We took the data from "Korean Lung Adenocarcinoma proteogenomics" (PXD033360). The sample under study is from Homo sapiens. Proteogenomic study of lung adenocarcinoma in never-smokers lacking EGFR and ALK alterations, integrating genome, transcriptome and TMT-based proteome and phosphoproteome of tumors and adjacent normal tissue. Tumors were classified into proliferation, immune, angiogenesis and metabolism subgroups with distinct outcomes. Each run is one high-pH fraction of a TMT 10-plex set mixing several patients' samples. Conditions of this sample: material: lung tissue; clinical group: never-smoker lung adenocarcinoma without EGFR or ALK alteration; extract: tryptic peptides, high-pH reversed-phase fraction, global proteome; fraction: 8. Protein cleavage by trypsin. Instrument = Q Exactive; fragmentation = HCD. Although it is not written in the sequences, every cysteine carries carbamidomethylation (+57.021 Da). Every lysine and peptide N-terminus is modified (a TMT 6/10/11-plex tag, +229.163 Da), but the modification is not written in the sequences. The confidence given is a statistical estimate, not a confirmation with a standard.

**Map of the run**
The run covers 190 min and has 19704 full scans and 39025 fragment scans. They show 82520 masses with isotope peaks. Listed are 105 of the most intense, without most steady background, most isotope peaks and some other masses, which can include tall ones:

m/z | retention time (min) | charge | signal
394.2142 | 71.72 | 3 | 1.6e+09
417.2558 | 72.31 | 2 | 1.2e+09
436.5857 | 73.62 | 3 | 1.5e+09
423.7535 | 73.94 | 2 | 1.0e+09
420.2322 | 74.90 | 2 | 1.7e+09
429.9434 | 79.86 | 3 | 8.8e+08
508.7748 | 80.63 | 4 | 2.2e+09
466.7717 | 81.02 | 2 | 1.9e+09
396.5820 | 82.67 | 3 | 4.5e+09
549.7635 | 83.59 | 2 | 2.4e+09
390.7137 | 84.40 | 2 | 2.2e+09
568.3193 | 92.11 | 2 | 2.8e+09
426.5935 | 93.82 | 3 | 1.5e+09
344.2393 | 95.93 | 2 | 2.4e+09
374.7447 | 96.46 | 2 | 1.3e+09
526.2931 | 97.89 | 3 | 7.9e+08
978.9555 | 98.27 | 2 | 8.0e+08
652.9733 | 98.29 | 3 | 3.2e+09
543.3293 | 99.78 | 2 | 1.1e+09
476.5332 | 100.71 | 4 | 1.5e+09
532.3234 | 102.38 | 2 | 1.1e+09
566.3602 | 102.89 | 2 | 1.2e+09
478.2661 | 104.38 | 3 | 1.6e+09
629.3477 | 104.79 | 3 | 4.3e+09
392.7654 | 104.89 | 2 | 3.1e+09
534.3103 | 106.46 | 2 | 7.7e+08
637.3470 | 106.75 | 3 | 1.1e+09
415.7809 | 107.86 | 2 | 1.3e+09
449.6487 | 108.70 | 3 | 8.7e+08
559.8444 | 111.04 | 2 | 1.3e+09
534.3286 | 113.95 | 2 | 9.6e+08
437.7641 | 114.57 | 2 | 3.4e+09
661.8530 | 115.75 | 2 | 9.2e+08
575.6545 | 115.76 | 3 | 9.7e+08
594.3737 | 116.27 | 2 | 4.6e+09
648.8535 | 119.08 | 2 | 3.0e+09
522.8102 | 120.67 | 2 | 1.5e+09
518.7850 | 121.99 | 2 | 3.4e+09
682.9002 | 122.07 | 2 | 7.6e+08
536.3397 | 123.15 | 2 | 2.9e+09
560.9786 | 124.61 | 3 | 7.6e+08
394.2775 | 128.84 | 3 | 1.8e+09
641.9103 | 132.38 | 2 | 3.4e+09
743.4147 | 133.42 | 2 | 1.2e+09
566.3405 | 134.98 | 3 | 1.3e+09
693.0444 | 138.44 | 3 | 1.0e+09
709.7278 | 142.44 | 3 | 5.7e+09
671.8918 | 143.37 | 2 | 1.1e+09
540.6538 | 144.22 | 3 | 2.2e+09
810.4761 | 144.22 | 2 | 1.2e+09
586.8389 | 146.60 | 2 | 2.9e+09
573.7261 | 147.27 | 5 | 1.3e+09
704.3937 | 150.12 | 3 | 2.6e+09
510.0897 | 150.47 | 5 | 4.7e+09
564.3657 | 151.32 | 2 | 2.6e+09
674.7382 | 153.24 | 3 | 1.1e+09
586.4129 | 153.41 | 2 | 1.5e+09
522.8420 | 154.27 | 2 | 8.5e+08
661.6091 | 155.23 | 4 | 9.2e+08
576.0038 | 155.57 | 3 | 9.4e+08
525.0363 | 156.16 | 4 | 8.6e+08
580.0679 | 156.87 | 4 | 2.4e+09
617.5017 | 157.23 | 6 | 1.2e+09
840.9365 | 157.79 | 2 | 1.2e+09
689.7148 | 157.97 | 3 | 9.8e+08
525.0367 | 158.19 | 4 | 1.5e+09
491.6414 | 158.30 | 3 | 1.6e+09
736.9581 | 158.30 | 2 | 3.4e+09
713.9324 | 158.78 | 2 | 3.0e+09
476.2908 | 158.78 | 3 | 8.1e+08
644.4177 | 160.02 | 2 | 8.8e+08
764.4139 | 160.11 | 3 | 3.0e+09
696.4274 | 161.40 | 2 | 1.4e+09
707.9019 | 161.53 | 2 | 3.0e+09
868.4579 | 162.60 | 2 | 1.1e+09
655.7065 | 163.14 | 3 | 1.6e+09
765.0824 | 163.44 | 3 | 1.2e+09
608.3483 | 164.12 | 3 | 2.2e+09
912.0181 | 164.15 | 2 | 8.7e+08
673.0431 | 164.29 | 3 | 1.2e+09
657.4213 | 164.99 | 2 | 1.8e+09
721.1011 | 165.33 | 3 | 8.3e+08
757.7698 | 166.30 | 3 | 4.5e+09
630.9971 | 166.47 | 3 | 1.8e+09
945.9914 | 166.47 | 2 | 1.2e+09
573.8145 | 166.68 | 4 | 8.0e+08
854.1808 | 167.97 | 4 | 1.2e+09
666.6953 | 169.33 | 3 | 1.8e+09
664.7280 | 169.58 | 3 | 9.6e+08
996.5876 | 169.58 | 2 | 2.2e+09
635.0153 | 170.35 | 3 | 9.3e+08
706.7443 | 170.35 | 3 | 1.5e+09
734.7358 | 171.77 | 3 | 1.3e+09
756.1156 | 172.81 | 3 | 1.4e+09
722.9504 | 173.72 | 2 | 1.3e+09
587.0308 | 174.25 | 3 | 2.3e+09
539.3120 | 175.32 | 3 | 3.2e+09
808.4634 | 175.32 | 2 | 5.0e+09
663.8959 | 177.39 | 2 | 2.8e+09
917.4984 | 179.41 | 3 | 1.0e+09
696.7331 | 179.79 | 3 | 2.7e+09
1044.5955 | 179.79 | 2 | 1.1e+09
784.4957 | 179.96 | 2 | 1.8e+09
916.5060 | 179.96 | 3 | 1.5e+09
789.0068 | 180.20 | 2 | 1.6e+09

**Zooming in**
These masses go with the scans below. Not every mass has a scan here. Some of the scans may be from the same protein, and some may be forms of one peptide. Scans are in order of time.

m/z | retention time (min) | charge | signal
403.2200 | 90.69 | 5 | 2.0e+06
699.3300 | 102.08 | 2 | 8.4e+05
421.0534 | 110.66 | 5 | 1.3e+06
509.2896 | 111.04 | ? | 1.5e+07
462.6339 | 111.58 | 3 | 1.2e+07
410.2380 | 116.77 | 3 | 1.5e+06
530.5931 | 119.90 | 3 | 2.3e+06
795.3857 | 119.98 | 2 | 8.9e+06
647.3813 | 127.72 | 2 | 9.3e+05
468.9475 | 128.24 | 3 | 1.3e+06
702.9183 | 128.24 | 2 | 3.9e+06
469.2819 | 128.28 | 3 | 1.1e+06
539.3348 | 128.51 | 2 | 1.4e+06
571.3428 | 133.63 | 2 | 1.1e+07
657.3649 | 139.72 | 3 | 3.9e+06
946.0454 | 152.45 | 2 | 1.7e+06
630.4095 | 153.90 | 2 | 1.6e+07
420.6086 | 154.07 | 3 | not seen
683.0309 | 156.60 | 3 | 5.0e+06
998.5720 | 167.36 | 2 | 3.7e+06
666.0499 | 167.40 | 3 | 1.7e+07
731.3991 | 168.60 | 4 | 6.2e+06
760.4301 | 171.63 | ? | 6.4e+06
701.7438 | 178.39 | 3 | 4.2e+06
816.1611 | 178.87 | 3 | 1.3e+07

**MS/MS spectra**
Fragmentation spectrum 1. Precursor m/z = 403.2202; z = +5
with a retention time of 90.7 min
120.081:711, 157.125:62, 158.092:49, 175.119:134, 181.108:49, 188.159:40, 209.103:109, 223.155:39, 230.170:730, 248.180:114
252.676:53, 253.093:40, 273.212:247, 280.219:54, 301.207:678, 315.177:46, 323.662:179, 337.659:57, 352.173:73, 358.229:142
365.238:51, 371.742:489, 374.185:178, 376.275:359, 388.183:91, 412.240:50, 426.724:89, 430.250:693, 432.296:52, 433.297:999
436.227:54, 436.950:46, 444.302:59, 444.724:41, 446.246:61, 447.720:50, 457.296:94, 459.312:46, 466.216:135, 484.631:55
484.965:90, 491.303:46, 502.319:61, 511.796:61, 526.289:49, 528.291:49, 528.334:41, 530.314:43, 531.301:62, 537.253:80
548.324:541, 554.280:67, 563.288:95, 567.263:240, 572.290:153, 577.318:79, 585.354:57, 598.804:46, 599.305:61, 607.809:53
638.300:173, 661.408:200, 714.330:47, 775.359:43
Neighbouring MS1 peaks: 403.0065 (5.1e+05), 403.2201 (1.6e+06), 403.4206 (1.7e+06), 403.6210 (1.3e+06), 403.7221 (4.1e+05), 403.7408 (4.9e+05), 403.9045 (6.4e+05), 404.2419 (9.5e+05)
Annotation: 376.275: y1+, 433.297: y2+, 548.324: y3+, 661.408: y4+, 301.207: b1+, 430.250: b2+, 577.318: b3+, 446.246: b6++, 572.290: b8++, 607.809: b9++, 530.314: y3-H2O+, 531.301: y3-NH3+, 412.240: b2-H2O+, 563.288: b8-H2O++, 598.804: b9-H2O++, 273.212: a1+, 181.108: internal AH-CO, 209.103: internal AH, 253.093: internal HD, 315.177: internal TGR, 466.216: internal GRHD, 120.081: immonium F, 230.170: cleaved tag, 599.305: b9-H2O++ isotope
Interpretation: AEFTGRHDAHLN(+0.98)GK (confidence 99%)
Protein: Apolipoprotein B-100 (APOB, P04114)

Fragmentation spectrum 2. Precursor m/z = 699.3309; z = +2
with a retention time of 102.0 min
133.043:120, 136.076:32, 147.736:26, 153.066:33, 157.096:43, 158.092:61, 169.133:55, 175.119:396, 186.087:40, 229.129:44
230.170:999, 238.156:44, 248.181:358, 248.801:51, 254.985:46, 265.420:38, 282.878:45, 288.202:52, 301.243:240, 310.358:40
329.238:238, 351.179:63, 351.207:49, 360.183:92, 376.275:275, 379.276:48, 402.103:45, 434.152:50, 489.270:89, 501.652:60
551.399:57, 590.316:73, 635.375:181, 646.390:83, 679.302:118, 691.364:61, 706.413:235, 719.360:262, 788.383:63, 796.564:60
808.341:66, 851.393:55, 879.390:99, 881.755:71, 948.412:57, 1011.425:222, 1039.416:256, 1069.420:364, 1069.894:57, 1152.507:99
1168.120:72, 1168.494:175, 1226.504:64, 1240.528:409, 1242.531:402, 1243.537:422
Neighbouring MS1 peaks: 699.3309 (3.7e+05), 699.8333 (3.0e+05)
Annotation: 175.119: y1+, 679.302: y5+, 808.341: y6+, 1069.420: y8+, 329.238: b1+, 489.270: b2+, 590.316: b3+, 719.360: b4+, 879.390: b5+, 1039.416: b6+, 1152.507: b7+, 158.092: y1-NH3+, 229.129: y2-NH3+, 301.243: a1+, 691.364: a4+, 851.393: a5+, 1011.425: a6+, 434.152: internal CCL, 133.043: immonium C(cam), 230.170: cleaved tag
Interpretation: VCTECCLAR (confidence 99%)
Protein: Semaphorin-3B (SEMA3B, Q13214)

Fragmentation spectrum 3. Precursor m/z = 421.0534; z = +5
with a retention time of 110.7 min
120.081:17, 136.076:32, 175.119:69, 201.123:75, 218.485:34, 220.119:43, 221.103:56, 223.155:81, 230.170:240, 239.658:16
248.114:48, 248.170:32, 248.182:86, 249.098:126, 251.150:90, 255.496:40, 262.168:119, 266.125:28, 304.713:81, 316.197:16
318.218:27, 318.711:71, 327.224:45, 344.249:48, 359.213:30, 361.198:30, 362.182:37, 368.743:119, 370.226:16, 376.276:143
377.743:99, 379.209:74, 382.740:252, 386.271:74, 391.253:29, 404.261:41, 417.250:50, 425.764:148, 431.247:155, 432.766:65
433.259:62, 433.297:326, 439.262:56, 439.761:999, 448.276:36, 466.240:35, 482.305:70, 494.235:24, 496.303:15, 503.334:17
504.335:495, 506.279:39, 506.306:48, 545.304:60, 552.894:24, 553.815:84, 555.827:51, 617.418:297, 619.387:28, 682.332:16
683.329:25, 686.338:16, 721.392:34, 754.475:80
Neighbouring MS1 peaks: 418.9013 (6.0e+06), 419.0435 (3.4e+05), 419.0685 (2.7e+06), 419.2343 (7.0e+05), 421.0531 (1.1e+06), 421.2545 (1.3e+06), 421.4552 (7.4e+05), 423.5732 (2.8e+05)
Annotation: 376.276: y1+, 433.297: y2+, 504.335: y3+, 617.418: y4+, 754.475: y5+, 377.743: y5++, 555.827: y8++, 386.271: b1+, 262.168: b2++, 318.711: b3++, 382.740: b4++, 255.496: b4+++, 439.761: b5++, 496.303: b6++, 553.815: b7++, 433.259: y6-NH3++, 506.306: b2-NH3+, 619.387: b3-NH3+, 431.247: b5-NH3++, 545.304: b7-NH3++, 223.155: internal HI-CO, 251.150: internal HI, 266.125: internal QH, 379.209: internal HIQ, 494.235: internal DIQH, 230.170: cleaved tag
Interpretation: RHIQNIDIQHLAGK (confidence 99%)
Protein: Apolipoprotein B-100 (APOB, P04114)

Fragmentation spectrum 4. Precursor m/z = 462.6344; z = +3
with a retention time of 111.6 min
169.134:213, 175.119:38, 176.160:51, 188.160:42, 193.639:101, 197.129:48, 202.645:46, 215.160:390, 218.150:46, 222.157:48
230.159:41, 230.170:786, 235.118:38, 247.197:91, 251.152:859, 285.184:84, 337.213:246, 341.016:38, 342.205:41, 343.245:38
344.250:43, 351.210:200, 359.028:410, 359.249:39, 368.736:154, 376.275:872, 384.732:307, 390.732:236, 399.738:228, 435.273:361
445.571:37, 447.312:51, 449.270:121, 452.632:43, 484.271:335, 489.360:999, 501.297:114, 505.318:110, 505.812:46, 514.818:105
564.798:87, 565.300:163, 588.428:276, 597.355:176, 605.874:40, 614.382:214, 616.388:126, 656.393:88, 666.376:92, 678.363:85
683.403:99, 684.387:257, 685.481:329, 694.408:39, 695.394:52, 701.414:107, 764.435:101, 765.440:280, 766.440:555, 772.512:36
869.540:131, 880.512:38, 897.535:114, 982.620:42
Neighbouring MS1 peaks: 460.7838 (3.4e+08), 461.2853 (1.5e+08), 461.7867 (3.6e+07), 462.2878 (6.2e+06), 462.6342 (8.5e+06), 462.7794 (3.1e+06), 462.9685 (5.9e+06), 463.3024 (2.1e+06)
Annotation: 376.275: y1+, 489.360: y2+, 588.428: y3+, 685.481: y4+, 343.245: y4++, 772.512: y5+, 193.639: b1++, 614.382: b3+, 701.414: b4+, 351.210: b4++, 399.738: b5++, 897.535: b6+, 449.270: b6++, 505.812: b7++, 359.249: y1-NH3+, 982.620: y7-H2O+, 597.355: b3-NH3+, 683.403: b4-H2O+, 684.387: b4-NH3+, 342.205: b4-H2O++, 390.732: b5-H2O++, 880.512: b6-NH3+, 869.540: a6+, 230.170: cleaved tag
Interpretation: REVSPVLK (confidence 75%)

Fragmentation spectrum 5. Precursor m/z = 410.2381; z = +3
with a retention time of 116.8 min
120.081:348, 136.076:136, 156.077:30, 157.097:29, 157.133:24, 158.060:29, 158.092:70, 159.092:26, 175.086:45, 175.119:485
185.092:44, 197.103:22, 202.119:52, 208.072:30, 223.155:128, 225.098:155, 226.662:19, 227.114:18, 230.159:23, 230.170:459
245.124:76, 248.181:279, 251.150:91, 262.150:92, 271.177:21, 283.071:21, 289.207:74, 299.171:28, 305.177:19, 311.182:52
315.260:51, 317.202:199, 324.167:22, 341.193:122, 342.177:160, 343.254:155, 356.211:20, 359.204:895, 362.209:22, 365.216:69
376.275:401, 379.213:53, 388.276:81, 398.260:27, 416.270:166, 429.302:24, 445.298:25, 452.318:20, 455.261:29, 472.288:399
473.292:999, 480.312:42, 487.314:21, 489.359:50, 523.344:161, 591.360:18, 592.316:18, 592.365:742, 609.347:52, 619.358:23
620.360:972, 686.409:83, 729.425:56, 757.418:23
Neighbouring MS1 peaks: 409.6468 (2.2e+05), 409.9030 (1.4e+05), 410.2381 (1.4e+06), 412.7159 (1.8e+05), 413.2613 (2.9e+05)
Annotation: 175.119: y1+, 262.150: y2+, 359.204: y3+, 472.288: y4+, 609.347: y5+, 305.177: y5++, 317.202: b1+, 416.270: b2+, 473.292: b3+, 620.360: b4+, 757.418: b5+, 379.213: b5++, 158.092: y1-NH3+, 245.124: y2-NH3+, 341.193: y3-H2O+, 342.177: y3-NH3+, 455.261: y4-NH3+, 592.316: y5-NH3+, 398.260: b2-H2O+, 289.207: a1+, 388.276: a2+, 445.298: a3+, 592.365: a4+, 729.425: a5+, 157.097: internal VG, 185.092: internal PS, 223.155: internal HL-CO, 251.150: internal HL, 120.081: immonium F, 230.170: cleaved tag
Interpretation: SVGFHLPSR (confidence 99%)
Protein: Apolipoprotein B-100 (APOB, P04114)

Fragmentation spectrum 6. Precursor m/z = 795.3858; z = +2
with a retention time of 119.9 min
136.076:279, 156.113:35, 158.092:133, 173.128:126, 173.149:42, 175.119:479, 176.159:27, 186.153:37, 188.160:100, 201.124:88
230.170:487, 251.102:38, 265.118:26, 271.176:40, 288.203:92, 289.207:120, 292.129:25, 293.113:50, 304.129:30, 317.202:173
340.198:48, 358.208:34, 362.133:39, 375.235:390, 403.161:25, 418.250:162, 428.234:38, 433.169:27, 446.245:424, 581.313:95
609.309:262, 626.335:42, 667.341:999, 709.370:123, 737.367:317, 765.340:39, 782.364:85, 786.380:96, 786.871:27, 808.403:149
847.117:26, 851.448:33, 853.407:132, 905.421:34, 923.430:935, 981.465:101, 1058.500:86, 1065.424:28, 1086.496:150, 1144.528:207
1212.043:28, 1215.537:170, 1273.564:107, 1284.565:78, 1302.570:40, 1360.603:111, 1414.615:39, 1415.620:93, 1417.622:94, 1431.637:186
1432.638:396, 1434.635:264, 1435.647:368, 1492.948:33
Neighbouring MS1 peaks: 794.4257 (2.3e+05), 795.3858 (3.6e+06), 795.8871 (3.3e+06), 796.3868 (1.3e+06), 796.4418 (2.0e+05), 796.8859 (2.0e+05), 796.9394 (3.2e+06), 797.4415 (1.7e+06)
Annotation: 175.119: y1+, 288.203: y2+, 375.235: y3+, 667.341: y5+, 782.364: y6+, 853.407: y7+, 981.465: y8+, 1144.528: y9+, 1273.564: y10+, 317.202: b1+, 446.245: b2+, 609.309: b3+, 737.367: b4+, 808.403: b5+, 923.430: b6+, 1086.496: b7+, 1215.537: b8+, 1302.570: b9+, 158.092: y1-NH3+, 271.176: y2-NH3+, 358.208: y3-NH3+, 765.340: y6-NH3+, 428.234: b2-H2O+, 905.421: b6-H2O+, 1284.565: b9-H2O+, 289.207: a1+, 418.250: a2+, 581.313: a3+, 709.370: a4+, 1058.500: a7+, 786.380: precursor-H2O++, 786.871: precursor-NH3++, 173.128: internal SL-CO, 201.124: internal SL, 265.118: internal EY-CO, 292.129: internal YQ, 293.113: internal EY, 136.076: immonium Y, 230.170: cleaved tag
Interpretation: SEYQADYESLR (confidence 99%)
Protein: Apolipoprotein B-100 (APOB, P04114)

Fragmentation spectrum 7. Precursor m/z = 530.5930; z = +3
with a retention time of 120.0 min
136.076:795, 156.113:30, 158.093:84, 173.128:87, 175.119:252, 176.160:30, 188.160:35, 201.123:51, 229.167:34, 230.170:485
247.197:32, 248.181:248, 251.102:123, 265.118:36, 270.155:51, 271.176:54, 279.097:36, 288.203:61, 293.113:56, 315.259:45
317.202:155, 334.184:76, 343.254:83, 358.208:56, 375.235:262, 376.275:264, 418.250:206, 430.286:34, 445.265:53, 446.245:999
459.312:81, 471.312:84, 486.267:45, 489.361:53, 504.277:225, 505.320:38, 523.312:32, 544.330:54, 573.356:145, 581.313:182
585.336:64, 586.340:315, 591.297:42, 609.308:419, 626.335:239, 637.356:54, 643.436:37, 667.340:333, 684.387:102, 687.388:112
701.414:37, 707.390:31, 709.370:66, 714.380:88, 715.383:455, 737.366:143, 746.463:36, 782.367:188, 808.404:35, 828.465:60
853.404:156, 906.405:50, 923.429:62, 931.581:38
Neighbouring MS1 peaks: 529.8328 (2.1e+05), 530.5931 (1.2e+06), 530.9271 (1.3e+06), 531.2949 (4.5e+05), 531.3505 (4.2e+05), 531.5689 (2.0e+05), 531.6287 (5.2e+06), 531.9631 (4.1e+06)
The same neutral mass as scan 6, at another charge and at about the same time. Shared peaks include that scan's b5+, b6+, y1+, y2+, y3+, y5+, y6+ and y7+.
Annotation: 175.119: y1+, 288.203: y2+, 375.235: y3+, 504.277: y4+, 667.340: y5+, 782.367: y6+, 853.404: y7+, 317.202: b1+, 446.245: b2+, 609.308: b3+, 737.366: b4+, 808.404: b5+, 923.429: b6+, 158.093: y1-NH3+, 271.176: y2-NH3+, 358.208: y3-NH3+, 486.267: y4-H2O+, 591.297: b3-H2O+, 906.405: b6-NH3+, 418.250: a2+, 581.313: a3+, 709.370: a4+, 173.128: internal SL-CO, 201.123: internal SL, 251.102: internal DY-CO, 265.118: internal EY-CO, 279.097: internal DY, 293.113: internal EY, 136.076: immonium Y, 230.170: cleaved tag
Interpretation: SEYQADYESLR (confidence 99%)
Protein: Apolipoprotein B-100 (APOB, P04114)

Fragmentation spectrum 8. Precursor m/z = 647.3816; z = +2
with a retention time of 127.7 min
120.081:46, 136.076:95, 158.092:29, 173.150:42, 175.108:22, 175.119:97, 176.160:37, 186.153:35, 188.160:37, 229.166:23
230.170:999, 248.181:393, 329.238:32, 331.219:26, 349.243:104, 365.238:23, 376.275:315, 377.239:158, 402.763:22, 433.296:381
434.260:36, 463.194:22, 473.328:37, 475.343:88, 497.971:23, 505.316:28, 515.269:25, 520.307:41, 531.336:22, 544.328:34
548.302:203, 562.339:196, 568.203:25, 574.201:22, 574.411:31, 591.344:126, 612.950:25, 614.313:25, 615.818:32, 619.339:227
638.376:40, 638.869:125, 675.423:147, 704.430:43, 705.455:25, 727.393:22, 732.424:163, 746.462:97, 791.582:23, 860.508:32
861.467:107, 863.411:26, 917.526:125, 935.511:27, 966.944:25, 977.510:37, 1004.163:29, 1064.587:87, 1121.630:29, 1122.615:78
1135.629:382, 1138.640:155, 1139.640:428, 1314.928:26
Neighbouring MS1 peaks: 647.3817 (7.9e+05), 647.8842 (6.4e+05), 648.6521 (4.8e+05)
Annotation: 376.275: y1+, 433.296: y2+, 562.339: y3+, 675.423: y4+, 746.462: y5+, 860.508: y6+, 917.526: y7+, 377.239: b1+, 434.260: b2+, 548.302: b3+, 619.339: b4+, 732.424: b5+, 861.467: b6+, 544.328: y3-H2O+, 349.243: a1+, 520.307: a3+, 591.344: a4+, 704.430: a5+, 638.376: precursor-H2O++, 638.869: precursor-NH3++, 120.081: immonium F, 230.170: cleaved tag
Interpretation: FGNAIEGK (confidence 99%)
Protein: Apolipoprotein B-100 (APOB, P04114)

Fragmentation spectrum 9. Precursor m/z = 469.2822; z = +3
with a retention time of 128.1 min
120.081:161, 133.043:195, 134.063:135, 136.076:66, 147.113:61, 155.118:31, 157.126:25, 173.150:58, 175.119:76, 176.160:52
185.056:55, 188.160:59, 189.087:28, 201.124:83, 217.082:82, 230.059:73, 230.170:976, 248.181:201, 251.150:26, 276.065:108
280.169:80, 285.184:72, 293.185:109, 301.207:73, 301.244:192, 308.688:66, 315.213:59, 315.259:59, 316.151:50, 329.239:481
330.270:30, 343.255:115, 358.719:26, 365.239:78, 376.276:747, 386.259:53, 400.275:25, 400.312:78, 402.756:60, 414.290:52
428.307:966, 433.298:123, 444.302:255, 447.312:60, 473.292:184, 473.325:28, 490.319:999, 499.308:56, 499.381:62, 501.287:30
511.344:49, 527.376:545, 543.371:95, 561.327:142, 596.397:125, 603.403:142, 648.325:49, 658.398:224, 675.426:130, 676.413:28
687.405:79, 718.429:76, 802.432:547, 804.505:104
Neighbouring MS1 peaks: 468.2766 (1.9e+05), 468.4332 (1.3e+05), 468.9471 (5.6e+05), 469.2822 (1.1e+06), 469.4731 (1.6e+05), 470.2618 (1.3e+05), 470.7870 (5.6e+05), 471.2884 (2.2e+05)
Annotation: 376.276: y1+, 490.319: y2+, 603.403: y3+, 718.429: y4+, 329.239: b1+, 428.307: b2+, 527.376: b3+, 687.405: b4+, 802.432: b5+, 473.292: y2-NH3+, 301.244: a1+, 400.312: a2+, 499.381: a3+, 276.065: internal CD, 133.043: immonium C(cam), 230.170: cleaved tag
Interpretation: VVVCDINK via the M+1 peak (confidence 99%)
Protein: 2-methoxy-6-polyprenyl-1,4-benzoquinol methylase, mitochondrial (COQ5, Q5HYK3)

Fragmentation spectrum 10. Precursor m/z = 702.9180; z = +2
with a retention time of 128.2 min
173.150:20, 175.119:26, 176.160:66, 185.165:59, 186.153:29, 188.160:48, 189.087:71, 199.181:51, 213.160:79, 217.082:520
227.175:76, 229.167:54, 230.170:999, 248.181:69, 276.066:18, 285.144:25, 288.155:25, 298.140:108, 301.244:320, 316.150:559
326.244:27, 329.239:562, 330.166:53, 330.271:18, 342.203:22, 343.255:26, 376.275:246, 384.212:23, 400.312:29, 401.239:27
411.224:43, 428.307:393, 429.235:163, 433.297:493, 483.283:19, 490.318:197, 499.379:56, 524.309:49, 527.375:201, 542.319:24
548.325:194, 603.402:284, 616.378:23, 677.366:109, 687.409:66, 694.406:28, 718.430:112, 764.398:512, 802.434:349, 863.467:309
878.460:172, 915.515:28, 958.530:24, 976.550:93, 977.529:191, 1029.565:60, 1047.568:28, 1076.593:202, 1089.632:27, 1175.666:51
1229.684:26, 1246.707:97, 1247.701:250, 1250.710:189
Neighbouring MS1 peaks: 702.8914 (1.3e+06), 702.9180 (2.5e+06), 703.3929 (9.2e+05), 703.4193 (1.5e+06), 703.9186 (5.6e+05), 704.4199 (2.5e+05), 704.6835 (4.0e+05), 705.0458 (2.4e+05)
Annotation: 376.275: y1+, 490.318: y2+, 603.402: y3+, 718.430: y4+, 878.460: y5+, 977.529: y6+, 1076.593: y7+, 329.239: b1+, 428.307: b2+, 527.375: b3+, 687.409: b4+, 802.434: b5+, 915.515: b6+, 1029.565: b7+, 301.244: a1+, 400.312: a2+, 499.379: a3+, 694.406: precursor-NH3++, 230.170: cleaved tag
Interpretation: VVVCDINK (confidence 99%)
Protein: 2-methoxy-6-polyprenyl-1,4-benzoquinol methylase, mitochondrial (COQ5, Q5HYK3)

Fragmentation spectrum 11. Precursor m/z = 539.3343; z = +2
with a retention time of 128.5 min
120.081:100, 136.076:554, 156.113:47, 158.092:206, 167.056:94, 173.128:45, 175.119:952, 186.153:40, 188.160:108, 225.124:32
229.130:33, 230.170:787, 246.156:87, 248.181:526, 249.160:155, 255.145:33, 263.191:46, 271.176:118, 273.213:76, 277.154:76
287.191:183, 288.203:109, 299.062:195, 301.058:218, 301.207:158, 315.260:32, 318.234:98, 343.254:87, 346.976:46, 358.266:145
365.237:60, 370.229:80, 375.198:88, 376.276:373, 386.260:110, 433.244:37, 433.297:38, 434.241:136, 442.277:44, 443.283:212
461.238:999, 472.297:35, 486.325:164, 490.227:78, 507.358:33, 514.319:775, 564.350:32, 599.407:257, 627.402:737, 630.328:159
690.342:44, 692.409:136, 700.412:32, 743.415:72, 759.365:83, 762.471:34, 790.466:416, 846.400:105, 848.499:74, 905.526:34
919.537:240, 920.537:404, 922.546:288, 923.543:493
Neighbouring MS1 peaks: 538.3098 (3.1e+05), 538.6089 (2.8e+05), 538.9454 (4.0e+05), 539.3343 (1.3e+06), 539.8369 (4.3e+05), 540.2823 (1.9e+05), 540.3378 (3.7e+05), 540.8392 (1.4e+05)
Annotation: 175.119: y1+, 288.203: y2+, 564.350: y4+, 692.409: y6+, 287.191: b1+, 386.260: b2+, 443.283: b3+, 514.319: b4+, 627.402: b5+, 790.466: b6+, 158.092: y1-NH3+, 271.176: y2-NH3+, 434.241: y3-NH3+, 358.266: a2+, 486.325: a4+, 599.407: a5+, 762.471: a6+, 136.076: immonium Y, 230.170: cleaved tag
Interpretation: GVGAIYIR (confidence 99%)
Protein: Cysteine desulfurase (NFS1, Q9Y697)

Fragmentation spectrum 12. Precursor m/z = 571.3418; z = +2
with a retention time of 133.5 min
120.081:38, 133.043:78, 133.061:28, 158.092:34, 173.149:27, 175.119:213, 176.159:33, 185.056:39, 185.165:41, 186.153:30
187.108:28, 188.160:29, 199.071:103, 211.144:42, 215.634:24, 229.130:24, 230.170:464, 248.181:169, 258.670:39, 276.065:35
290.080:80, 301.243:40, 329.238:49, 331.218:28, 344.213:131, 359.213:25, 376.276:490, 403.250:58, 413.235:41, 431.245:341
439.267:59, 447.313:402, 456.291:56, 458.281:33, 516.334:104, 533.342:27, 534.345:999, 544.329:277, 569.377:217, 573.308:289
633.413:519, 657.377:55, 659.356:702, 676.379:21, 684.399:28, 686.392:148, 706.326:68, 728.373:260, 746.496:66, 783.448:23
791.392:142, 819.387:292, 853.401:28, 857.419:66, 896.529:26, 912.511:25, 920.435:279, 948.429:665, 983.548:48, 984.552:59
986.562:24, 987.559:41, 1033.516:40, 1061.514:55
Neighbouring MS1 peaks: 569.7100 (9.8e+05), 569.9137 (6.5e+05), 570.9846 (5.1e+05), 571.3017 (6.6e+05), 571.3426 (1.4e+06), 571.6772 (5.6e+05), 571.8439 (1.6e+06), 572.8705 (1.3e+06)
Annotation: 175.119: y1+, 456.291: y4+, 569.377: y5+, 684.399: y6+, 329.238: b1+, 458.281: b2+, 573.308: b3+, 686.392: b4+, 783.448: b5+, 896.529: b6+, 158.092: y1-NH3+, 229.130: y2-NH3+, 439.267: y4-NH3+, 301.243: a1+, 230.170: cleaved tag
Interpretation: VEDIPLAR (confidence 90%)
Protein: Apolipoprotein B-100 (APOB, P04114)

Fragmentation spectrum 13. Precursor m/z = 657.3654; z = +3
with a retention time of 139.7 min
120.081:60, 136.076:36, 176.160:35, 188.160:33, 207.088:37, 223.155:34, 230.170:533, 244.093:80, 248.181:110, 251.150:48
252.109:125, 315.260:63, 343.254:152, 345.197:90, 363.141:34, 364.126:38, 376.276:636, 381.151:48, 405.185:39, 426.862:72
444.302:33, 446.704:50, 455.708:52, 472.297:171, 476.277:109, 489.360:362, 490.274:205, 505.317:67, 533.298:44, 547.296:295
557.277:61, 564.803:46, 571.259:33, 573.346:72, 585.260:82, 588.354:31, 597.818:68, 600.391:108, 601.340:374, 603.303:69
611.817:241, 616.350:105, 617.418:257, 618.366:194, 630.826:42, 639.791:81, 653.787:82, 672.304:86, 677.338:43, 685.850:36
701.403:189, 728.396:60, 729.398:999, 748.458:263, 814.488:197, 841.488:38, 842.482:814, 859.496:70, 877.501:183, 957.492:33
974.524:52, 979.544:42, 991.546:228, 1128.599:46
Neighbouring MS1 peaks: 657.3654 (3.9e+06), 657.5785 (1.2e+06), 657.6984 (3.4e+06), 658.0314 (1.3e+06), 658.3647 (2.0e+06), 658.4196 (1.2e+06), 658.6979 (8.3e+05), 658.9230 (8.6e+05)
Annotation: 376.276: y1+, 489.360: y2+, 617.418: y3+, 748.458: y4+, 877.501: y5+, 991.546: y6+, 1128.599: y7+, 564.803: y7++, 343.254: b1+, 472.297: b2+, 601.340: b3+, 729.398: b4+, 842.482: b5+, 979.544: b6+, 490.274: b6++, 547.296: b7++, 611.817: b8++, 677.338: b9++, 600.391: y3-NH3+, 859.496: y5-H2O+, 974.524: y6-NH3+, 603.303: b8-NH3++, 315.260: a1+, 444.302: a2+, 573.346: a3+, 701.403: a4+, 814.488: a5+, 223.155: internal LH-CO, 244.093: internal NE, 251.150: internal LH, 252.109: internal HN, 363.141: internal HNE-H2O, 381.151: internal HNE, 230.170: cleaved tag
Interpretation: LEEQLHNEMQLK (confidence 99%)
Protein: Rho-associated protein kinase 1 (ROCK1, Q13464)

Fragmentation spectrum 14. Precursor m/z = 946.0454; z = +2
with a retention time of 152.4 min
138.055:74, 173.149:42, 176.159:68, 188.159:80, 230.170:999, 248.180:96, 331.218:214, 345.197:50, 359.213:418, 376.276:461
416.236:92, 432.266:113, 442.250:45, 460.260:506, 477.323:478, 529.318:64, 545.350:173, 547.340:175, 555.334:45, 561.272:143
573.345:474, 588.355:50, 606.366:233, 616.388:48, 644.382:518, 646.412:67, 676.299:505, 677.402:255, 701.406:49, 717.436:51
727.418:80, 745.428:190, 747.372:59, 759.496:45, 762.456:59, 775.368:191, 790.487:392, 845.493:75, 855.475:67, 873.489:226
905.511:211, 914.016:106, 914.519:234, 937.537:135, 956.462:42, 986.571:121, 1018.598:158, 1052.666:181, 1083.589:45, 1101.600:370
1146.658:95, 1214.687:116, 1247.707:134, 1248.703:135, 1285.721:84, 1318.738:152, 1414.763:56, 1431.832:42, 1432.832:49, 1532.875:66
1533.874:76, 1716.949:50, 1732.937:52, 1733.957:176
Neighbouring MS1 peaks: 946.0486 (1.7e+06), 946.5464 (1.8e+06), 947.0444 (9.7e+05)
Annotation: 376.276: y1+, 477.323: y2+, 606.366: y3+, 677.402: y4+, 790.487: y5+, 905.511: y6+, 1018.598: y7+, 1146.658: y8+, 1247.707: y9+, 1318.738: y10+, 1431.832: y11+, 1532.875: y12+, 359.213: b1+, 460.260: b2+, 573.345: b3+, 644.382: b4+, 745.428: b5+, 873.489: b6+, 986.571: b7+, 1101.600: b8+, 1214.687: b9+, 1285.721: b10+, 1414.763: b11+, 588.355: y3-H2O+, 442.250: b2-H2O+, 555.334: b3-H2O+, 727.418: b5-H2O+, 855.475: b6-H2O+, 1083.589: b8-H2O+, 331.218: a1+, 432.266: a2+, 545.350: a3+, 616.388: a4+, 717.436: a5+, 845.493: a6+, 937.537: precursor-NH3++, 230.170: cleaved tag, 1248.703: y9+ isotope, 1432.832: y11+ isotope, 1533.874: y12+ isotope
Interpretation: ETLATQLDLAETK (confidence 99%)
Protein: Rho-associated protein kinase 1 (ROCK1, Q13464)

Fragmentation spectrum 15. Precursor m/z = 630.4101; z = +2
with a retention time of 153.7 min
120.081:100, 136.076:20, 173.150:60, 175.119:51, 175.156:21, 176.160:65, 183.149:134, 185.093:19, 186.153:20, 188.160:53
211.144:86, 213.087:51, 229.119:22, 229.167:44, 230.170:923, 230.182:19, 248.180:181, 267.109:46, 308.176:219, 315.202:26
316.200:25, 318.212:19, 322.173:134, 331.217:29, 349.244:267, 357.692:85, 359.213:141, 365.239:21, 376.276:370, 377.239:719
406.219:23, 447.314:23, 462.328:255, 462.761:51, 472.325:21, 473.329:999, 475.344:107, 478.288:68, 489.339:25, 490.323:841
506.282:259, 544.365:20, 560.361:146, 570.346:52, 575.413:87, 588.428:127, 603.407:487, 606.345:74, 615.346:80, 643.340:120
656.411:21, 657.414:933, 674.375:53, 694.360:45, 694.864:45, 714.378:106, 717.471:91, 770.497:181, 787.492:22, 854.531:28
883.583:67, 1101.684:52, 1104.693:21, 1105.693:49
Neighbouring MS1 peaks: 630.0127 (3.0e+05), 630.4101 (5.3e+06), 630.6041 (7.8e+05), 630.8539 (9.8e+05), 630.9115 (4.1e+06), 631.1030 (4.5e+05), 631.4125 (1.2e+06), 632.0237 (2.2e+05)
Annotation: 376.276: y1+, 473.329: y2+, 560.361: y3+, 657.414: y4+, 770.497: y5+, 883.583: y6+, 377.239: b1+, 490.323: b2+, 603.407: b3+, 787.492: b5+, 349.244: a1+, 462.328: a2+, 575.413: a3+, 183.149: internal IP-CO, 185.093: internal PS, 211.144: internal IP, 120.081: immonium F, 230.170: cleaved tag
Interpretation: FIIPSPK (confidence 99%)
Protein: Apolipoprotein B-100 (APOB, P04114)

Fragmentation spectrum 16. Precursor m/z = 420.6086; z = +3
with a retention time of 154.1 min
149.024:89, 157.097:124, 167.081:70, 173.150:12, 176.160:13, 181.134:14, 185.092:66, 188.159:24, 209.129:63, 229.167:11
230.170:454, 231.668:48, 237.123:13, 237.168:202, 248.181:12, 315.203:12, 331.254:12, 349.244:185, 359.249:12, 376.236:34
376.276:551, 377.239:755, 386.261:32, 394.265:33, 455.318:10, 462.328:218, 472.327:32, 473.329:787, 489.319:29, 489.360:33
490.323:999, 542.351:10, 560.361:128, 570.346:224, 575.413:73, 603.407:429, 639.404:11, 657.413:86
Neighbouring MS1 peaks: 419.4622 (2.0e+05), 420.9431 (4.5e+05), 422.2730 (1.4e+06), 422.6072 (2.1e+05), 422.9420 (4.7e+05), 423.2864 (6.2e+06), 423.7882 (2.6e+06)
Same neutral mass as scan 15, at another charge and at about the same time. The peaks in common include that scan's b1+, b2+, b3+, y1+, y2+, y3+ and y4+.
Annotation: 376.276: y1+, 473.329: y2+, 237.168: y2++, 560.361: y3+, 657.413: y4+, 377.239: b1+, 490.323: b2+, 603.407: b3+, 359.249: y1-NH3+, 455.318: y2-H2O+, 542.351: y3-H2O+, 639.404: y4-H2O+, 349.244: a1+, 462.328: a2+, 575.413: a3+, 157.097: internal PS-CO, 167.081: internal PS-H2O, 185.092: internal PS, 230.170: cleaved tag
Interpretation: FIIPSPK (confidence 99%)
Protein: Apolipoprotein B-100 (APOB, P04114)

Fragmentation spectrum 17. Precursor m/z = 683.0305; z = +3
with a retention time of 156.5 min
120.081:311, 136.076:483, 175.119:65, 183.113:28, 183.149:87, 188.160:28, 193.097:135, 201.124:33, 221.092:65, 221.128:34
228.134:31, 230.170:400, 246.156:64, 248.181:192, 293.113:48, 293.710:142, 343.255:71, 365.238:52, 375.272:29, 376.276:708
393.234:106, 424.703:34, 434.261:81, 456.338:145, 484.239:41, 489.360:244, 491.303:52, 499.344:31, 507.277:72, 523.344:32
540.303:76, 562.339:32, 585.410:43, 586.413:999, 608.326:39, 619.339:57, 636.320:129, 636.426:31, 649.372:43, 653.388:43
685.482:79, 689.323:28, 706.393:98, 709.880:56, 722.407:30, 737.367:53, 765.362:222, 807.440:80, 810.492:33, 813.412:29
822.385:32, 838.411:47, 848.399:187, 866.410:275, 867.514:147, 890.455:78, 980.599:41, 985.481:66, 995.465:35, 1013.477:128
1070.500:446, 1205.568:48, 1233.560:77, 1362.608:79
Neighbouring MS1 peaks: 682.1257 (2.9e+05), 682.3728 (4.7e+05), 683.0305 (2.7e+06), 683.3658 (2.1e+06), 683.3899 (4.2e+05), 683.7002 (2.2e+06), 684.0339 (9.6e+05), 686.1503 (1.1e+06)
Annotation: 376.276: y1+, 489.360: y2+, 586.413: y3+, 293.710: y3++, 685.482: y4+, 706.393: y10++, 393.234: b1+, 507.277: b2+, 636.320: b3+, 765.362: b4+, 866.410: b5+, 1013.477: b6+, 1070.500: b7+, 1233.560: b8+, 1362.608: b9+, 848.399: b5-H2O+, 995.465: b6-H2O+, 365.238: a1+, 608.326: a3+, 737.367: a4+, 838.411: a5+, 985.481: a6+, 1205.568: a8+, 193.097: internal GY-CO, 221.092: internal GY, 293.113: internal YE, 120.081: immonium F, 136.076: immonium Y, 230.170: cleaved tag
Interpretation: YNEETFGYEVPIK (confidence 99%)
Protein: Malectin (MLEC, Q14165)

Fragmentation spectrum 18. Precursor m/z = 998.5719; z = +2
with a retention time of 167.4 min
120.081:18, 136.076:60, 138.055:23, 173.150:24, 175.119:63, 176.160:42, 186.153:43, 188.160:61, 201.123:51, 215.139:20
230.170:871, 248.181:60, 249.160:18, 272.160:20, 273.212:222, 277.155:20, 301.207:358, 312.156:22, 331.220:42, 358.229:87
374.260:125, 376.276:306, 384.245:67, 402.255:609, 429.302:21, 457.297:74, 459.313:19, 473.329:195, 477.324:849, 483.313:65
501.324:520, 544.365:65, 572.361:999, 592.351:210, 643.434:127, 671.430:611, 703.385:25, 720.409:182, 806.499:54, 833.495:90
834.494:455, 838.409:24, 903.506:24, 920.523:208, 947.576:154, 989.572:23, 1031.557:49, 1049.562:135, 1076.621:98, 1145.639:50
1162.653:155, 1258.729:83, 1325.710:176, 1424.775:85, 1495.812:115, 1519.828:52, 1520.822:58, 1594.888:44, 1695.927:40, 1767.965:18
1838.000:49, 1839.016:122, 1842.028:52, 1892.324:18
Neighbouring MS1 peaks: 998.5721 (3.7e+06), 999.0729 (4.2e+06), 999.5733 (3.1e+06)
Annotation: 376.276: y1+, 477.324: y2+, 592.351: y3+, 720.409: y4+, 833.495: y5+, 920.523: y6+, 1049.562: y7+, 1162.653: y8+, 1325.710: y9+, 1424.775: y10+, 1495.812: y11+, 1594.888: y12+, 1695.927: y13+, 301.207: b1+, 402.255: b2+, 501.324: b3+, 572.361: b4+, 671.430: b5+, 834.494: b6+, 947.576: b7+, 1076.621: b8+, 1519.828: b12+, 459.313: y2-H2O+, 703.385: y4-NH3+, 903.506: y6-NH3+, 1031.557: y7-H2O+, 384.245: b2-H2O+, 483.313: b3-H2O+, 1145.639: b9-H2O+, 1258.729: b10-H2O+, 273.212: a1+, 374.260: a2+, 473.329: a3+, 544.365: a4+, 643.434: a5+, 806.499: a6+, 989.572: precursor-H2O++, 201.123: internal TV, 249.160: internal YL-CO, 272.160: internal TVA, 277.155: internal YL, 136.076: immonium Y, 230.170: cleaved tag, 1520.822: b12+ isotope
Interpretation: ATVAVYLESLQDTK (confidence 99%)
Protein: Apolipoprotein B-100 (APOB, P04114)

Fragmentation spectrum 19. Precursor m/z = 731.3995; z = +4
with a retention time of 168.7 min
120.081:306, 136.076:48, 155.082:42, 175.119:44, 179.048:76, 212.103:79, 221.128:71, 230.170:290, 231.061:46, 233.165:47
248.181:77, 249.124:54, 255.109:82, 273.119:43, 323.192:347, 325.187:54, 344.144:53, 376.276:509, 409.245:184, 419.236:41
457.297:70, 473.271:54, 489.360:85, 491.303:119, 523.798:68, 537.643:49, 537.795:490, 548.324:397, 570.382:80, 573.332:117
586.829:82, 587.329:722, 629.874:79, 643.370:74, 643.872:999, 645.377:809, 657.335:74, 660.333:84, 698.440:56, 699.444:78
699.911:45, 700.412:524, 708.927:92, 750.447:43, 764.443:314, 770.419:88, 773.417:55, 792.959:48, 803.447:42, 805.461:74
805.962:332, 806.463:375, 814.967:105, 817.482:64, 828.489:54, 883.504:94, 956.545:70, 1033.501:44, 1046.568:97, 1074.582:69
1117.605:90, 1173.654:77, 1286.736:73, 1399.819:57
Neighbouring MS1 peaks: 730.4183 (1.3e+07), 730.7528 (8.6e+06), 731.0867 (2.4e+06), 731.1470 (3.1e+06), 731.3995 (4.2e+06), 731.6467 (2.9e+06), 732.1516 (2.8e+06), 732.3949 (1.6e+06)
Annotation: 376.276: y1+, 491.303: y2+, 548.324: y3+, 645.377: y4+, 323.192: y4++, 803.447: y6+, 1033.501: y8+, 817.482: b3+, 409.245: b3++, 473.271: b4++, 1074.582: b5+, 537.795: b5++, 1173.654: b6+, 587.329: b6++, 1286.736: b7+, 643.872: b7++, 1399.819: b8+, 700.412: b8++, 764.443: b9++, 814.967: b10++, 805.962: b10-H2O++, 155.082: internal PG, 221.128: internal TF-CO, 231.061: internal DD, 249.124: internal TF, 344.144: internal LDD, 120.081: immonium F, 230.170: cleaved tag, 806.463: b10-H2O++ isotope
Interpretation: DKDQEVLLQTFLDDASPGDK via the M+1 peak (confidence 99%)
Protein: Apolipoprotein B-100 (APOB, P04114)

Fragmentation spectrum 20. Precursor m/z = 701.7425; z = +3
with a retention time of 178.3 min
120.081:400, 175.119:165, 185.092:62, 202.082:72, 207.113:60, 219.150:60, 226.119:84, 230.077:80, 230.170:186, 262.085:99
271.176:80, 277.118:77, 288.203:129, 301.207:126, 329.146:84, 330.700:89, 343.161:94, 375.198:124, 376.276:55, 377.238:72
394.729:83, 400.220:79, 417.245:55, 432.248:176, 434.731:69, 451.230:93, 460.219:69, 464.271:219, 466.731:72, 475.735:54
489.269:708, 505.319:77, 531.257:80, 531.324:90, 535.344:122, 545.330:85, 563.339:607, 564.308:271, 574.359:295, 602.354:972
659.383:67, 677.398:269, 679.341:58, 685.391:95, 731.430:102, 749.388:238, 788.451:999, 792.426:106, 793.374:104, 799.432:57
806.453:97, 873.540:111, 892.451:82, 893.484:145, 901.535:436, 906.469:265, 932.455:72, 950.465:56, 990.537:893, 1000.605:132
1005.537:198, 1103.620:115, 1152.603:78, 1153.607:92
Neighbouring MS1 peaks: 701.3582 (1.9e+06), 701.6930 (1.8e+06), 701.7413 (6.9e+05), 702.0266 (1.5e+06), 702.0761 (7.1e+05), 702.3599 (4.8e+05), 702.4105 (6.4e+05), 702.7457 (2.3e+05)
Annotation: 175.119: y1+, 531.324: y5+, 659.383: y6+, 806.453: y7+, 893.484: y8+, 990.537: y9+, 1103.620: y10+, 377.238: b1+, 464.271: b2+, 563.339: b3+, 731.430: b5+, 788.451: b6+, 901.535: b7+, 1000.605: b8+, 394.729: y7-H2O++, 545.330: b3-H2O+, 535.344: a3+, 873.540: a7+, 185.092: internal PS, 226.119: internal PAG, 460.219: internal PSFQ, 531.257: internal PSFQA, 120.081: immonium F, 230.170: cleaved tag
Interpretation: FSVPAGIVIPSFQALTAR (confidence 99%)
Protein: Apolipoprotein B-100 (APOB, P04114)

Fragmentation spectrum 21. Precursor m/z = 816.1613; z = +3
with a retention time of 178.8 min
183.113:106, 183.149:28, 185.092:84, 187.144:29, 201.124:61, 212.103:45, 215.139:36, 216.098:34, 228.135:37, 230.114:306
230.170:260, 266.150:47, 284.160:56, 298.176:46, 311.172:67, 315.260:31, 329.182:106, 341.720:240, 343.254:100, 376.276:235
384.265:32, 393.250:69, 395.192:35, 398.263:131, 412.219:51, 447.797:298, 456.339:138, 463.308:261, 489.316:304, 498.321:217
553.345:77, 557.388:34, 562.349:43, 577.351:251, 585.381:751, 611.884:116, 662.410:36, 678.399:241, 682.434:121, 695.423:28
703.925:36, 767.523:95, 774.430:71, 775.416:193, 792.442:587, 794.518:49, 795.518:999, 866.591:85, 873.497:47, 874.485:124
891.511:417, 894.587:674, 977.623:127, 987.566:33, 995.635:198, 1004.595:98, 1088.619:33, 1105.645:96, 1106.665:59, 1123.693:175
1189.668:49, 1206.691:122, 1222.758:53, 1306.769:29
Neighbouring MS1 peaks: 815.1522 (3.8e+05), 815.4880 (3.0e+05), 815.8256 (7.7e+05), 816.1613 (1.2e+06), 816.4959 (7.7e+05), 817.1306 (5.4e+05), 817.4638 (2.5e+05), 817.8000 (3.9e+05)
Annotation: 376.276: y1+, 343.254: b1+, 585.381: b3+, 682.434: b4+, 795.518: b5+, 315.260: a1+, 557.388: a3+, 767.523: a5+, 230.170: cleaved tag
Interpretation: IEIPLPFGGKSSRDLK via the M+2 peak (confidence 45%)
Protein: Apolipoprotein B-100 (APOB, P04114), if the peptide is right

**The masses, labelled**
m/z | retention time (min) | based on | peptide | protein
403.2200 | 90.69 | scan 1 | AEFTGRHDAHLN(+0.98)GK | APOB
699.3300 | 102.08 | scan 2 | VCTECCLAR | SEMA3B
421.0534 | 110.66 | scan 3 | RHIQNIDIQHLAGK | APOB
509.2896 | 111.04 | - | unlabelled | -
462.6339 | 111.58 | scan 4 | REVSPVLK (uncertain) | -
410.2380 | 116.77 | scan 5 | SVGFHLPSR | APOB
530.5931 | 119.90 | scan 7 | SEYQADYESLR | APOB
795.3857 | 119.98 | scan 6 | SEYQADYESLR | APOB
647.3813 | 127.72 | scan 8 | FGNAIEGK | APOB
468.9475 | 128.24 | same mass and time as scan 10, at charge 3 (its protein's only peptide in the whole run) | VVVCDINK | COQ5 (rests on one peptide)
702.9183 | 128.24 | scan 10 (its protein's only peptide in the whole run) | VVVCDINK | COQ5 (rests on one peptide)
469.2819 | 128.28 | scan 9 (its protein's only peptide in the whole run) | VVVCDINK via the M+1 peak | COQ5 (rests on one peptide)
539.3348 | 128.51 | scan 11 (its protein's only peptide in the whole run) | GVGAIYIR | NFS1 (rests on one peptide)
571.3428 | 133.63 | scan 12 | VEDIPLAR | APOB
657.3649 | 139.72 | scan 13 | LEEQLHNEMQLK | ROCK1
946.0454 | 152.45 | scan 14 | ETLATQLDLAETK | ROCK1
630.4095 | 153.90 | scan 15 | FIIPSPK | APOB
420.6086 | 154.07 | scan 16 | FIIPSPK | APOB
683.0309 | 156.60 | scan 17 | YNEETFGYEVPIK | MLEC
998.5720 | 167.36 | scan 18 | ATVAVYLESLQDTK | APOB
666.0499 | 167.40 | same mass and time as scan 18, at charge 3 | ATVAVYLESLQDTK | APOB
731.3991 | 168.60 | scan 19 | DKDQEVLLQTFLDDASPGDK via the M+1 peak | APOB
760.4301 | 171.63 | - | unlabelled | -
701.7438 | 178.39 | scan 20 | FSVPAGIVIPSFQALTAR | APOB
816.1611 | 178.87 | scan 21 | IEIPLPFGGKSSRDLK via the M+2 peak (only a guess) | APOB, if the peptide is right

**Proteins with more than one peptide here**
- Scans 1, 3, 5, 6, 7, 8, 12, 15, 16, 18, 19 and 20: 10 peptides of Apolipoprotein B-100 (APOB, P04114). These scans cover residues 538-557, 924-930, 1325-1333, 1600-1610, 2271-2284, 2475-2488, 2698-2705, 2846-2853, 3015-3028 and 3869-3886 of its 4563 residues. Scan 21 may belong here too.
- Scans 13 and 14: 2 peptides of Rho-associated protein kinase 1 (ROCK1, Q13464). These scans cover residues 435-446 and 886-898 of its 1354 residues.